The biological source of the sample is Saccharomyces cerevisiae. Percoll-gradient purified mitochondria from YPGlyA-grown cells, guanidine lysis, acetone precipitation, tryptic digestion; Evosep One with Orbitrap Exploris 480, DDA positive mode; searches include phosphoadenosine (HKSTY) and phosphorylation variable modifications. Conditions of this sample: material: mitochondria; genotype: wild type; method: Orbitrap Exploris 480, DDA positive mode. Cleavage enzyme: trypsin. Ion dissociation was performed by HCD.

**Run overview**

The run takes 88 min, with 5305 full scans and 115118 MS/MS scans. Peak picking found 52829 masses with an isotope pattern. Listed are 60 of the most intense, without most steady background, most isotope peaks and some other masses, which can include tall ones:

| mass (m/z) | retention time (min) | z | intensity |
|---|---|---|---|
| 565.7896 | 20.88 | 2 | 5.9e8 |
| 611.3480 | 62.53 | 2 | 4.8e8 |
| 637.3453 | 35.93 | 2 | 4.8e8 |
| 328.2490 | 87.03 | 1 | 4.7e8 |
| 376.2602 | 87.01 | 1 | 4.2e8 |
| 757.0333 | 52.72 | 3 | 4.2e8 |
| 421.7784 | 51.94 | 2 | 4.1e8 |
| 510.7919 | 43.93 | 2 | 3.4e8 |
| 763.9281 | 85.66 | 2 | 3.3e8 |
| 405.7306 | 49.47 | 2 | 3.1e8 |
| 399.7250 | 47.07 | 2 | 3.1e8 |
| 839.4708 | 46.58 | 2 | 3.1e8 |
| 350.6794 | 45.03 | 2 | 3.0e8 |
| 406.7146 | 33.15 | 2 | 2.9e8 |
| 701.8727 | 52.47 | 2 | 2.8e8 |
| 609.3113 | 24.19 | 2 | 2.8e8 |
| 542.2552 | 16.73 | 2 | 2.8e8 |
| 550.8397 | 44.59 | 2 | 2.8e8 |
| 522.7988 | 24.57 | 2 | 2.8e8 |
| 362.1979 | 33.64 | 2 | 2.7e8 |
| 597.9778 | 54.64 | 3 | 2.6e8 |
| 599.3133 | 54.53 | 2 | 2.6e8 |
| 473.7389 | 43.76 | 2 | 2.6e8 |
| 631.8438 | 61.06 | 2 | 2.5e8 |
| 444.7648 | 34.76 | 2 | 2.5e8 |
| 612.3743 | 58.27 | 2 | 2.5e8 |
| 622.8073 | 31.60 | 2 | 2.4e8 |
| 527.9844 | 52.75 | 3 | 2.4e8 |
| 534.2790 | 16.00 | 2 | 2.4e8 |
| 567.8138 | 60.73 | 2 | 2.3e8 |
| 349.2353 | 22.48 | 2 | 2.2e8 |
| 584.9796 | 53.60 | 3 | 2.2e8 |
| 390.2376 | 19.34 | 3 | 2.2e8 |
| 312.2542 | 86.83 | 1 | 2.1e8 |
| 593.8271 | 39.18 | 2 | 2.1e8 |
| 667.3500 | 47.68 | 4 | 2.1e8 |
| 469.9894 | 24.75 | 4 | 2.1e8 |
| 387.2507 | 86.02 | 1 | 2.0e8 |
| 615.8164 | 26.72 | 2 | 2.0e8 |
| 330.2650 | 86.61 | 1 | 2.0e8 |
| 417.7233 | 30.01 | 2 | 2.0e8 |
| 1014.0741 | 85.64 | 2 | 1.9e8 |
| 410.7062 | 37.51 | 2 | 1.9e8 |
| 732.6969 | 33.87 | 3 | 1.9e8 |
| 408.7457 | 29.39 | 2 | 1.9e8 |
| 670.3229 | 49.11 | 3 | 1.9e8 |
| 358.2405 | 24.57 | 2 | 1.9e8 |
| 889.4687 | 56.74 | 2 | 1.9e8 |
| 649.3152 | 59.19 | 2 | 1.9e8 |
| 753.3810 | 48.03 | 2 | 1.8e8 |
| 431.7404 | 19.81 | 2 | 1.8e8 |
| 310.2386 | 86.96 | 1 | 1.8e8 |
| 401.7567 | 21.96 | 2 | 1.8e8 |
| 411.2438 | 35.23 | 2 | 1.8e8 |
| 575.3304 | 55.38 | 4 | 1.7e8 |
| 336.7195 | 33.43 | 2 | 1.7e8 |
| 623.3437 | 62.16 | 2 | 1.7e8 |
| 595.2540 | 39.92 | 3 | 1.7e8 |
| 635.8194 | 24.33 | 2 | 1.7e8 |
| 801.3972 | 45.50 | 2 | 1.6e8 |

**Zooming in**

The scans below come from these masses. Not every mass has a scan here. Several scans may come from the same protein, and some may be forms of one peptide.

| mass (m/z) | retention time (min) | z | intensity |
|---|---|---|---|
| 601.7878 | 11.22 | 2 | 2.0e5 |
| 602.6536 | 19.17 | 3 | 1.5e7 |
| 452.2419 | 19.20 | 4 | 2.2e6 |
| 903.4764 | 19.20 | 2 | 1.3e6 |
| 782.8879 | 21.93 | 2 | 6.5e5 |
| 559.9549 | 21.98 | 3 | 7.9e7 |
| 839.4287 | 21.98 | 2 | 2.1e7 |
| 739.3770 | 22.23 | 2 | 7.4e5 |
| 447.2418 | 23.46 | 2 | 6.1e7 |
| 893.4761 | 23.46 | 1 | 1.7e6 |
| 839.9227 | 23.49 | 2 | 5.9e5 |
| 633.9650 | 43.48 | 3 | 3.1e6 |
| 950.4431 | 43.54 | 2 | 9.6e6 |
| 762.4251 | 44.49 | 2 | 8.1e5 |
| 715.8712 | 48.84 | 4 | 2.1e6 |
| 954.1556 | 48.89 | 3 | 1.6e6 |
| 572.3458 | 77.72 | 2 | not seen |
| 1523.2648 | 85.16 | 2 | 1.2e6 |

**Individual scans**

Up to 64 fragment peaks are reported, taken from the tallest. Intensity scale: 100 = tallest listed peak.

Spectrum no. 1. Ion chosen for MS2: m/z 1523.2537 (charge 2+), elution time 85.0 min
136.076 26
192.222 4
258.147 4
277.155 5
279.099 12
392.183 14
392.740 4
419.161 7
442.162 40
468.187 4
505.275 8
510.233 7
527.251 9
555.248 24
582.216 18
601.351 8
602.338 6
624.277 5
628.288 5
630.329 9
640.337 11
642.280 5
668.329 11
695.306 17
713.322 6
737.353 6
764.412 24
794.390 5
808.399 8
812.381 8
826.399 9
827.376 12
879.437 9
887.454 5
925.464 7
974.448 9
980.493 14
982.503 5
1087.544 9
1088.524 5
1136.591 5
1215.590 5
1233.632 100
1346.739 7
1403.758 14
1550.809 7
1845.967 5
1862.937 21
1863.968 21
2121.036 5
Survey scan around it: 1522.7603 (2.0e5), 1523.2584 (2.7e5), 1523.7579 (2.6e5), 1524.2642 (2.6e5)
Assignment: YDYLISAVGAEPN[+0.9840]TFGIPGVTDYGHFLK (prob. 0.60); alternatively YDYLISAVGAEPNTFGIPGVTDYGHFLK via the M+1 peak (prob. 0.25)
Source protein: Rotenone-insensitive NADH-ubiquinone oxidoreductase, mitochondrial (NDI1, P32340)
Identified fragments, assuming the first: {"136.076": "imm Y", "258.147": "int SAV", "277.155": "int YL", "279.099": "b2", "392.183": "int DYL", "442.162": "b3", "527.251": "a4", "555.248": "b4", "601.351": "y5", "640.337": "a5", "668.329": "b5", "737.353": "b6-H2O", "764.412": "y6", "808.399": "b7-H2O", "826.399": "b7", "879.437": "y7", "925.464": "b8", "980.493": "y8", "982.503": "b9", "1136.591": "y10", "1233.632": "y11", "1403.758": "y13", "1550.809": "y14", "2121.036": "y20"}

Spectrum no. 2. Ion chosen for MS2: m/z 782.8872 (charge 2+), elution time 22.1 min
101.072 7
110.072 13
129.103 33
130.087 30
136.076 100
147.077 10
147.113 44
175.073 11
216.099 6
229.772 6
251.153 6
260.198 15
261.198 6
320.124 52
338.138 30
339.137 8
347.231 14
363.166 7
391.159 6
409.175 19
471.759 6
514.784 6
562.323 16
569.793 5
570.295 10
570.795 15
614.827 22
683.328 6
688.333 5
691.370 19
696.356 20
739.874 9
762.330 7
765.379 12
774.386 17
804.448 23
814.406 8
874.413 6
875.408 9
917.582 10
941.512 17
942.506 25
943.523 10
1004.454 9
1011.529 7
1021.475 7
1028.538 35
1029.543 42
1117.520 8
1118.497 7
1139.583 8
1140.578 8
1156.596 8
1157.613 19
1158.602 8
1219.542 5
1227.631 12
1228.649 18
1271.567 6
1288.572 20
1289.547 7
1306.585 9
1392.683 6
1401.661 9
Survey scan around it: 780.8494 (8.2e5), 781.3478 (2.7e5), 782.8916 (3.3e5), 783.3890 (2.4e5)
Assignment: SSYAQSHLENTSIK (prob. 0.99)
Source protein: Rotenone-insensitive NADH-ubiquinone oxidoreductase, mitochondrial (NDI1, P32340)
Identified fragments: {"101.072": "imm Q", "110.072": "imm H", "129.103": "y1-H2O", "130.087": "y1-NH3", "136.076": "imm Y", "147.077": "a2", "147.113": "y1", "175.073": "b2", "216.099": "int QS", "251.153": "int HL", "260.198": "y2", "320.124": "b3-H2O", "338.138": "b3", "347.231": "y3", "363.166": "int YAQ", "391.159": "b4-H2O", "409.175": "b4", "514.784": "y9++", "562.323": "y5", "569.793": "y10-H2O++", "570.295": "y10-NH3++", "691.370": "y6", "774.386": "parent-NH3++", "804.448": "y7", "874.413": "b8", "941.512": "y8", "1011.529": "y9-NH3", "1028.538": "y9", "1029.543": "y9 13C", "1139.583": "y10-NH3", "1140.578": "y10-NH3 13C", "1156.596": "y10", "1227.631": "y11", "1288.572": "b12-NH3", "1401.661": "b13-NH3"}

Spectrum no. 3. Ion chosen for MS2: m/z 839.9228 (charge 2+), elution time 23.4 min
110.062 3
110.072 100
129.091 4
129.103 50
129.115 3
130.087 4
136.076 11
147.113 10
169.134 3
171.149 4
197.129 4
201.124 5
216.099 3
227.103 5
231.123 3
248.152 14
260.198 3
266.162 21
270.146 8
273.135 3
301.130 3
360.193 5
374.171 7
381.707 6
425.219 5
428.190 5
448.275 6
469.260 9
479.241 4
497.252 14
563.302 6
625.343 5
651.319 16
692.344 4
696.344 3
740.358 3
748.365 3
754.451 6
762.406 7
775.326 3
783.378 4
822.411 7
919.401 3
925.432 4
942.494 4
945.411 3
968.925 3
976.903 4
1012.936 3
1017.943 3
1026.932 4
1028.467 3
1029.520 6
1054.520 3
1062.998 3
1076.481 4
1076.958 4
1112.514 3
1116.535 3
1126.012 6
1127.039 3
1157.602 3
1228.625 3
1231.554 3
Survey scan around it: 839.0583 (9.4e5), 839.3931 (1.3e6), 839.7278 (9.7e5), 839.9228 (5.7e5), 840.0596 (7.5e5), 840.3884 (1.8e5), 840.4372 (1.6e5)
Assignment: LSSYAQSHLEN[+0.9840]TSIK (prob. 0.99)
Source protein: Rotenone-insensitive NADH-ubiquinone oxidoreductase, mitochondrial (NDI1, P32340)
Identified fragments: {"110.072": "imm H", "129.103": "y1-H2O", "130.087": "y1-NH3", "136.076": "imm Y", "147.113": "y1", "201.124": "b2", "260.198": "y2", "270.146": "b3-H2O", "448.275": "y4", "563.302": "y5", "692.344": "y6", "696.344": "y12++", "783.378": "y14++", "942.494": "y8", "1029.520": "y9", "1116.535": "b10", "1157.602": "y10", "1228.625": "y11", "1231.554": "b11"}

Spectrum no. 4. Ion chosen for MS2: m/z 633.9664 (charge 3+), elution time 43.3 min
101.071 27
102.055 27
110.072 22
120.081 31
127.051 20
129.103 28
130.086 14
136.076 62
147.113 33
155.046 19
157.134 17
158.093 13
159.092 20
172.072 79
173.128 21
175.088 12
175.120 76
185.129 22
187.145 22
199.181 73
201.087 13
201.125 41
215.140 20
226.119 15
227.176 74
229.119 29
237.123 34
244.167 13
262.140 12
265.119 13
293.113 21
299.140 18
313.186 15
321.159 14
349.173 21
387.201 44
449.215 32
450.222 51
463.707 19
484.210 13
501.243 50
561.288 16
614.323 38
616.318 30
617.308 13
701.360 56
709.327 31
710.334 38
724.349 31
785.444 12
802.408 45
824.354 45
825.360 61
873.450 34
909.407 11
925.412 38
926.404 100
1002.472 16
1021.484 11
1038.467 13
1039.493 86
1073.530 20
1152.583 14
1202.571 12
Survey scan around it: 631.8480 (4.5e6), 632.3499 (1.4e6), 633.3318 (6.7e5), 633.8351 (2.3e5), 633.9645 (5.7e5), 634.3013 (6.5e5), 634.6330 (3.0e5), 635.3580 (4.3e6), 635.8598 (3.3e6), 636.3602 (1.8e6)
Assignment: GNVTYYEAEATSINPDR (prob. 0.99)
Source protein: Rotenone-insensitive NADH-ubiquinone oxidoreductase, mitochondrial (NDI1, P32340)
Identified fragments: {"102.055": "imm E", "136.076": "imm Y", "155.046": "b2-NH3", "158.093": "y1-NH3", "172.072": "b2", "175.120": "y1", "387.201": "y3", "501.243": "y4", "614.323": "y5", "701.360": "y6", "802.408": "y7", "873.450": "y8", "1073.530": "y10", "1202.571": "y11"}

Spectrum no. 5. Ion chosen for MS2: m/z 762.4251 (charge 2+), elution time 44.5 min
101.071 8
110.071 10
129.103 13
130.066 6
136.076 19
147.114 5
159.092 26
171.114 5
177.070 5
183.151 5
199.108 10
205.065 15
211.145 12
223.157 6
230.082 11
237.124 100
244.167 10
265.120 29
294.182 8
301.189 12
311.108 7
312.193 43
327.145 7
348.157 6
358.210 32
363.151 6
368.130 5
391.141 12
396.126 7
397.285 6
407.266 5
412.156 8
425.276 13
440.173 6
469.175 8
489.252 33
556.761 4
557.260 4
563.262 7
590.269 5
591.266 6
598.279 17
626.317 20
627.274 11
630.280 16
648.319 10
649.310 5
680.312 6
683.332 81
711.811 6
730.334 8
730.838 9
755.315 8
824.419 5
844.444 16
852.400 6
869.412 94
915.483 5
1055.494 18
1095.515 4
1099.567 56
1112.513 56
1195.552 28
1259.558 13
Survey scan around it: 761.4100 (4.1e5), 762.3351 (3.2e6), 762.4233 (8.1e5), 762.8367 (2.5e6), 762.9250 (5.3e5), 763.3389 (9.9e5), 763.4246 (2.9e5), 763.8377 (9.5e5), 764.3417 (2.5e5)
Assignment: TPLLPSAPVGTVDEK (prob. 0.99)
Source protein: Rotenone-insensitive NADH-ubiquinone oxidoreductase, mitochondrial (NDI1, P32340)
Identified fragments: {"129.103": "y1-H2O", "147.114": "y1", "171.114": "a2", "199.108": "b2", "294.182": "b3-H2O", "312.193": "b3", "397.285": "a4", "407.266": "b4-H2O", "425.276": "b4", "648.319": "y6", "844.444": "y8", "915.483": "y9", "1099.567": "y11"}

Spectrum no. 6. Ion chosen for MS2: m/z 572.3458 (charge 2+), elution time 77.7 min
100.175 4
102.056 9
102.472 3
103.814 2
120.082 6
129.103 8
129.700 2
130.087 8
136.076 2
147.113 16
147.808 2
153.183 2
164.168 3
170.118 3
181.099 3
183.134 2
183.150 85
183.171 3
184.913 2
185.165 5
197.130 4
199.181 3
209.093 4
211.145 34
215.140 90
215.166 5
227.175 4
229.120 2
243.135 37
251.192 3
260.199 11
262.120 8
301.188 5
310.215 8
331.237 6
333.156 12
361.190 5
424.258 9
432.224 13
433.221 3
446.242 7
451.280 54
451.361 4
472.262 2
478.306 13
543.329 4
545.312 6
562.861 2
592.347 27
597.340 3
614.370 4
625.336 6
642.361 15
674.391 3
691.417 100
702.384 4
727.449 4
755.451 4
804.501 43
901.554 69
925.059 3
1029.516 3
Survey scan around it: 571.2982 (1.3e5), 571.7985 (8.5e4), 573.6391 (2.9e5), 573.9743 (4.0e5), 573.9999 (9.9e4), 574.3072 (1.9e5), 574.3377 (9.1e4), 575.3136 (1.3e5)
Assignment: IEPIVNFALK (prob. 0.99)
Source protein: Rotenone-insensitive NADH-ubiquinone oxidoreductase, mitochondrial (NDI1, P32340)
Identified fragments: {"102.056": "imm E", "120.082": "imm F", "129.103": "y1-H2O", "130.087": "y1-NH3", "147.113": "y1", "183.150": "int PI-CO", "211.145": "int PI", "215.140": "a2", "243.135": "b2", "260.199": "y2", "262.120": "int NF", "310.215": "int PIV", "331.237": "y3", "333.156": "int NFA", "361.190": "int VNF", "424.258": "int PIVN", "432.224": "int VNFA", "446.242": "int NFAL", "451.280": "y8++", "478.306": "y4", "592.347": "y5", "642.361": "int PIVNFA", "674.391": "y6-NH3", "691.417": "y6", "804.501": "y7", "901.554": "y8"}

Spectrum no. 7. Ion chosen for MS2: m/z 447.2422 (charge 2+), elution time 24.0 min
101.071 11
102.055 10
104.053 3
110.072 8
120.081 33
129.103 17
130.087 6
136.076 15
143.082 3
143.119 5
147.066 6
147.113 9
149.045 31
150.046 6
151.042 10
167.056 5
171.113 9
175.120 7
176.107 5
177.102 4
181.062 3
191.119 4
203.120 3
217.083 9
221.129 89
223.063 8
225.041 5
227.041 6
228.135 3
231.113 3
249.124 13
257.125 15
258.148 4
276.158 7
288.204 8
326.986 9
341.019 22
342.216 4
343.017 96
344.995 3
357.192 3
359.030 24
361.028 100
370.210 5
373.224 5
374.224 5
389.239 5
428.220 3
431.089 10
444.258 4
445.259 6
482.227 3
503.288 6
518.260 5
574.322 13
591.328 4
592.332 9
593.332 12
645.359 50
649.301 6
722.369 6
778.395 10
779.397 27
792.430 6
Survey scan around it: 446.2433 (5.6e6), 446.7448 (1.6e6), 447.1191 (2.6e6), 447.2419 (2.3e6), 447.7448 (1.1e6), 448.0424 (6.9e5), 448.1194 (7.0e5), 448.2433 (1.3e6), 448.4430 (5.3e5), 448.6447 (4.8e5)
Assignment: TFAANLEK (prob. 0.99)
Source protein: Rotenone-insensitive NADH-ubiquinone oxidoreductase, mitochondrial (NDI1, P32340)
Identified fragments: {"102.055": "imm E", "120.081": "imm F", "129.103": "y1-H2O", "130.087": "y1-NH3", "147.113": "y1", "221.129": "a2", "231.113": "b2-H2O", "249.124": "b2", "257.125": "int AAN", "258.148": "y2-H2O", "276.158": "y2", "370.210": "int AANL", "389.239": "y3", "503.288": "y4", "574.322": "y5", "645.359": "y6", "792.430": "y7"}

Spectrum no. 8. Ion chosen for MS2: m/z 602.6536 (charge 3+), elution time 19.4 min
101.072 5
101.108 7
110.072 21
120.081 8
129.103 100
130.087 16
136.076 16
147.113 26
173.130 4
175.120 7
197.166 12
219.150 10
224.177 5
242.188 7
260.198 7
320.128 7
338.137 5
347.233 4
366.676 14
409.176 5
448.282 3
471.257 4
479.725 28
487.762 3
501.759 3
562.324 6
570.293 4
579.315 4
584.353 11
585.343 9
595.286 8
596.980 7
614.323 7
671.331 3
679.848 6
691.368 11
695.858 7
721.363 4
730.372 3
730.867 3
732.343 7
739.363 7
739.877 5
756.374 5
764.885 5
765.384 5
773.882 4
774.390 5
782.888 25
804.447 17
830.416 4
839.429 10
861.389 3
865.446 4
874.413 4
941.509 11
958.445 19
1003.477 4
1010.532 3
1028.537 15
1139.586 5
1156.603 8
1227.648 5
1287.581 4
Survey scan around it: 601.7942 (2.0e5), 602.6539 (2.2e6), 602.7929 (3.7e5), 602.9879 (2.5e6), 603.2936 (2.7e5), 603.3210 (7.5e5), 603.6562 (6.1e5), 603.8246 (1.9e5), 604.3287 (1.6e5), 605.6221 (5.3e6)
Relative to scan 2, this peptide measures about 241.18 Da heavier. Recurring here: that scan's y3, y5, y6, y7, y8, y9, y10 and y11. Shifted by that mass: scan 2's b3 to 579.315 (b5 here).
Assignment: KLSSYAQSHLENTSIK (prob. 0.99)
Source protein: Rotenone-insensitive NADH-ubiquinone oxidoreductase, mitochondrial (NDI1, P32340)
Identified fragments: {"101.072": "imm Q", "101.108": "a1", "110.072": "imm H", "129.103": "y1-H2O", "130.087": "y1-NH3", "136.076": "imm Y", "147.113": "y1", "224.177": "b2-H2O", "242.188": "b2", "260.198": "y2", "320.128": "int SSY-H2O", "338.137": "int SSY", "347.233": "y3", "409.176": "int SSYA", "448.282": "y4", "471.257": "y8++", "501.759": "b9++", "562.324": "y5", "570.293": "y10-NH3++", "579.315": "b5", "596.980": "parent-NH3+++", "614.323": "y11++", "671.331": "b12-NH3++", "679.848": "b12++", "691.368": "y6", "695.858": "y12++", "721.363": "b13-H2O++", "730.372": "b13++", "730.867": "y13-NH3++", "739.363": "y13++", "764.885": "b14-H2O++", "765.384": "b14-H2O++ 13C", "773.882": "b14++", "774.390": "b14++ 13C", "782.888": "y14++", "804.447": "y7", "830.416": "b15++", "839.429": "y15++", "865.446": "b8", "941.509": "y8", "1010.532": "y9-H2O", "1028.537": "y9", "1139.586": "y10-NH3", "1156.603": "y10", "1227.648": "y11"}

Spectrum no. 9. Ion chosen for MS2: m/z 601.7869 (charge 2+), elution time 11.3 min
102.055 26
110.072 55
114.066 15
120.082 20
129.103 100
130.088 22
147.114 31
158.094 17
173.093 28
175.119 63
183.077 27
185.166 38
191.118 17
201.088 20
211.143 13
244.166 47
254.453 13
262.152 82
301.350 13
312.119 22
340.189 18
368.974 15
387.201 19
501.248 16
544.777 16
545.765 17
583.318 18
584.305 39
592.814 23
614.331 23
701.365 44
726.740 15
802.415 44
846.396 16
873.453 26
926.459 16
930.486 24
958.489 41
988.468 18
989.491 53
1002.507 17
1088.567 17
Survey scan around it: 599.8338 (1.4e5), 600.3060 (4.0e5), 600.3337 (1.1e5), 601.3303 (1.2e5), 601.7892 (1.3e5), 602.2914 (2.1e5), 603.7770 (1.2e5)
Against scan 4, this peptide measures about 697.32 Da lighter. Shared peaks include scan 4's y1, y3, y4, y5, y6, y7 and y8.
Assignment: EAEATSINPDR (prob. 0.99)
Source protein: Rotenone-insensitive NADH-ubiquinone oxidoreductase, mitochondrial (NDI1, P32340)
Identified fragments: {"102.055": "a1", "158.094": "y1-NH3", "173.093": "a2", "175.119": "y1", "183.077": "b2-H2O", "201.088": "b2", "312.119": "b3-H2O", "387.201": "y3", "501.248": "y4", "614.331": "y5", "701.365": "y6", "802.415": "y7", "873.453": "y8", "1002.507": "y9"}

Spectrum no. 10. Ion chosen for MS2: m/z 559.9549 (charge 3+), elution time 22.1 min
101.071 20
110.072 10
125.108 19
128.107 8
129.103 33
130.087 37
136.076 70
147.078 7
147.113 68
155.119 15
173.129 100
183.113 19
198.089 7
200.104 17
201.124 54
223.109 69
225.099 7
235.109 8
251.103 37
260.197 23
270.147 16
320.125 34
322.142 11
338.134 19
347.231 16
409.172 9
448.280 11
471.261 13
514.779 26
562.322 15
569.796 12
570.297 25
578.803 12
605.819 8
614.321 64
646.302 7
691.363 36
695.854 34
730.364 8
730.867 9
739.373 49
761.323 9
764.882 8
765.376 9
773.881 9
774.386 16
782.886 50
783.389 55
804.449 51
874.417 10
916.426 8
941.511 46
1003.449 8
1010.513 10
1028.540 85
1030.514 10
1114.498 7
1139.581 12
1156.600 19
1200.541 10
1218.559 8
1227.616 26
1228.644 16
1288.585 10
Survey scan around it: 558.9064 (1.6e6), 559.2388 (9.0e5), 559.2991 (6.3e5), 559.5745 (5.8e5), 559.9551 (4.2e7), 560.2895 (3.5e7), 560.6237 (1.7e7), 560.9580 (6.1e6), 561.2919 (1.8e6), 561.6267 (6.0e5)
Relative to scan 3, this peptide measures about 0.99 Da lighter. The peaks in common include that scan's b2, y1, y2 and y4. Shifted by that mass: scan 3's y5 to 562.322, y6 to 691.363, y8 to 941.511, y9 to 1028.540, y10 to 1156.600.
Assignment: LSSYAQSHLENTSIK (prob. 0.99)
Source protein: Rotenone-insensitive NADH-ubiquinone oxidoreductase, mitochondrial (NDI1, P32340)
Identified fragments: {"101.071": "imm Q", "110.072": "imm H", "129.103": "y1-H2O", "130.087": "y1-NH3", "136.076": "imm Y", "147.113": "y1", "173.129": "a2", "183.113": "b2-H2O", "200.104": "int AQ", "201.124": "b2", "223.109": "int SY-CO", "225.099": "int SH", "235.109": "int YA", "251.103": "int SY", "260.197": "y2", "270.147": "b3-H2O", "320.125": "int SSY-H2O", "322.142": "int SYA", "338.134": "int SSY", "347.231": "y3", "409.172": "int SSYA", "448.280": "y4", "471.261": "y8++", "514.779": "y9++", "562.322": "y5", "569.796": "y10-H2O++", "570.297": "y10-NH3++", "578.803": "y10++", "614.321": "y11++", "691.363": "y6", "695.854": "y12++", "730.364": "y13-H2O++", "730.867": "y13-H2O++ 13C", "739.373": "y13++", "773.881": "y14-H2O++", "782.886": "y14++", "783.389": "y14++ 13C", "804.449": "y7", "874.417": "b8", "941.511": "y8", "1028.540": "y9", "1139.581": "y10-NH3", "1156.600": "y10"}

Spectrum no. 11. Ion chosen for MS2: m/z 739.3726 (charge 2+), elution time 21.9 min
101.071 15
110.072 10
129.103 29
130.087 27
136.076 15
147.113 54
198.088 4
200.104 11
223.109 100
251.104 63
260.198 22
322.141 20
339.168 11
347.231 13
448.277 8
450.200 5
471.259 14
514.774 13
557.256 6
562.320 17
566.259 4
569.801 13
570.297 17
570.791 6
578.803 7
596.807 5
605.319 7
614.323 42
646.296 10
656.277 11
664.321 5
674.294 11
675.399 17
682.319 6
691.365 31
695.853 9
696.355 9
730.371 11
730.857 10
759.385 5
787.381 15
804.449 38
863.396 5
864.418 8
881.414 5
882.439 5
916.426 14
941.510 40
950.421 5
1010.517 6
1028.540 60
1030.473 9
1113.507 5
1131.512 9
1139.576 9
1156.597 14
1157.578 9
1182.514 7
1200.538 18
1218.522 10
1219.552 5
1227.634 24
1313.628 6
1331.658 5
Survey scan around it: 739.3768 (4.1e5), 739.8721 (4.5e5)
Against scan 2, the neutral mass is about 87.03 Da lighter. Recurring here: scan 2's y5, y6, y7, y8, y9, y9++, y10 and y11. Shifted by that mass: scan 2's b3 to 251.104 (b2 here), b4 to 322.141 (b3 here), b8 to 787.381 (b7 here).
Assignment: SYAQSHLENTSIK (prob. 0.99)
Source protein: Rotenone-insensitive NADH-ubiquinone oxidoreductase, mitochondrial (NDI1, P32340)
Identified fragments: {"101.071": "imm Q", "110.072": "imm H", "129.103": "y1-H2O", "130.087": "y1-NH3", "136.076": "imm Y", "147.113": "y1", "200.104": "int AQ", "223.109": "a2", "251.104": "b2", "260.198": "y2", "322.141": "b3", "347.231": "y3", "448.277": "y4", "450.200": "b4", "471.259": "y8++", "514.774": "y9++", "557.256": "b10-H2O++", "562.320": "y5", "566.259": "b10++", "569.801": "y10-H2O++", "578.803": "y10++", "605.319": "y11-H2O++", "614.323": "y11++", "646.296": "a6", "656.277": "b6-H2O", "674.294": "b6", "691.365": "y6", "695.853": "y12++", "696.355": "y12++ 13C", "730.371": "parent-H2O++", "730.857": "parent-NH3++", "759.385": "a7", "787.381": "b7", "804.449": "y7", "916.426": "b8", "941.510": "y8", "1028.540": "y9", "1113.507": "b10-H2O", "1131.512": "b10", "1139.576": "y10-NH3", "1156.597": "y10", "1200.538": "b11-H2O", "1227.634": "y11", "1313.628": "b12-H2O"}

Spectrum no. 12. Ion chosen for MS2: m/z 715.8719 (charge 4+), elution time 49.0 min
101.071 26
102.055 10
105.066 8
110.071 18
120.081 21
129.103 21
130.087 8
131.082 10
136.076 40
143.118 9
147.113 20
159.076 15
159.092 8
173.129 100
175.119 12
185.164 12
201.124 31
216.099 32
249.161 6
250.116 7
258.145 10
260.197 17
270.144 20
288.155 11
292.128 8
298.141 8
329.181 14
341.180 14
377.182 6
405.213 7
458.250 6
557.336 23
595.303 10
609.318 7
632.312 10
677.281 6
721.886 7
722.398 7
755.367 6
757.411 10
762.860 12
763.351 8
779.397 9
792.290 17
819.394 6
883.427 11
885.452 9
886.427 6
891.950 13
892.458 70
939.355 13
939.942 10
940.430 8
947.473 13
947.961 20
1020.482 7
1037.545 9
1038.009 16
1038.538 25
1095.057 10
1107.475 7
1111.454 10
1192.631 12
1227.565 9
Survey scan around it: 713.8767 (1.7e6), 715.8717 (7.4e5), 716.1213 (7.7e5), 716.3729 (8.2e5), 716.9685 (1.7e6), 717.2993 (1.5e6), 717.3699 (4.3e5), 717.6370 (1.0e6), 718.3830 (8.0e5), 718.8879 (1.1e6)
Assignment: SLSAVSQLYQPEN[+0.9840]HLGLHQAEPAEIK (prob. 0.85)
Source protein: Rotenone-insensitive NADH-ubiquinone oxidoreductase, mitochondrial (NDI1, P32340)
Identified fragments: {"101.071": "imm Q", "102.055": "imm E", "110.071": "imm H", "129.103": "y1-H2O", "130.087": "y1-NH3", "131.082": "int SA-CO", "136.076": "imm Y", "147.113": "y1", "159.076": "int SA", "173.129": "a2", "201.124": "b2", "216.099": "int SQ", "258.145": "int SAV", "260.197": "y2", "270.144": "b3-H2O", "288.155": "b3", "292.128": "int YQ", "298.141": "int AEP", "329.181": "int SQL", "341.180": "b4-H2O", "405.213": "int QLY", "557.336": "y5", "595.303": "y16+++", "721.886": "y13++", "757.411": "y7", "779.397": "y14++", "885.452": "y8", "892.458": "y16++", "947.473": "y17-H2O++", "947.961": "y17-NH3++", "1038.009": "y18++", "1192.631": "y11"}

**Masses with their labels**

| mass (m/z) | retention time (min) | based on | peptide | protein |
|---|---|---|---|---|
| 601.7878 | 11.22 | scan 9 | EAEATSINPDR | NDI1 |
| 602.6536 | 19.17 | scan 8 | KLSSYAQSHLENTSIK | NDI1 |
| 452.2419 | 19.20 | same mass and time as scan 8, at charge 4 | KLSSYAQSHLENTSIK | NDI1 |
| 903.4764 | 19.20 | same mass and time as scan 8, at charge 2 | KLSSYAQSHLENTSIK | NDI1 |
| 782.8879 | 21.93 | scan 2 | SSYAQSHLENTSIK | NDI1 |
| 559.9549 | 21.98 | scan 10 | LSSYAQSHLENTSIK | NDI1 |
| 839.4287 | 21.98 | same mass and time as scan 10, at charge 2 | LSSYAQSHLENTSIK | NDI1 |
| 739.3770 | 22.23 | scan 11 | SYAQSHLENTSIK | NDI1 |
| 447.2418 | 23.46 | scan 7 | TFAANLEK | NDI1 |
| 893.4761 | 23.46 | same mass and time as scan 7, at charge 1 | TFAANLEK | NDI1 |
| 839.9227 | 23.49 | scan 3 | LSSYAQSHLEN[+0.9840]TSIK | NDI1 |
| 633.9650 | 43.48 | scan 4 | GNVTYYEAEATSINPDR | NDI1 |
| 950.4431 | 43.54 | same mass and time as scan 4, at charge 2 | GNVTYYEAEATSINPDR | NDI1 |
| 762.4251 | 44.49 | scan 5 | TPLLPSAPVGTVDEK | NDI1 |
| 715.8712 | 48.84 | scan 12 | SLSAVSQLYQPEN[+0.9840]HLGLHQAEPAEIK | NDI1 |
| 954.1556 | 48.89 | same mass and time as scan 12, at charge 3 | SLSAVSQLYQPEN[+0.9840]HLGLHQAEPAEIK | NDI1 |
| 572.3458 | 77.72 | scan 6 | IEPIVNFALK | NDI1 |
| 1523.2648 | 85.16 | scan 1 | YDYLISAVGAEPN[+0.9840]TFGIPGVTDYGHFLK (uncertain) | NDI1 |

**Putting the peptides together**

- Scans 1, 2, 3, 4, 5, 6, 7, 8, 9, 10, 11 and 12: 11 peptides of Rotenone-insensitive NADH-ubiquinone oxidoreductase, mitochondrial (NDI1, P32340). These scans cover residues 91-105, 108-117, 120-136, 143-196, 207-214 and 284-299 of its 513 residues.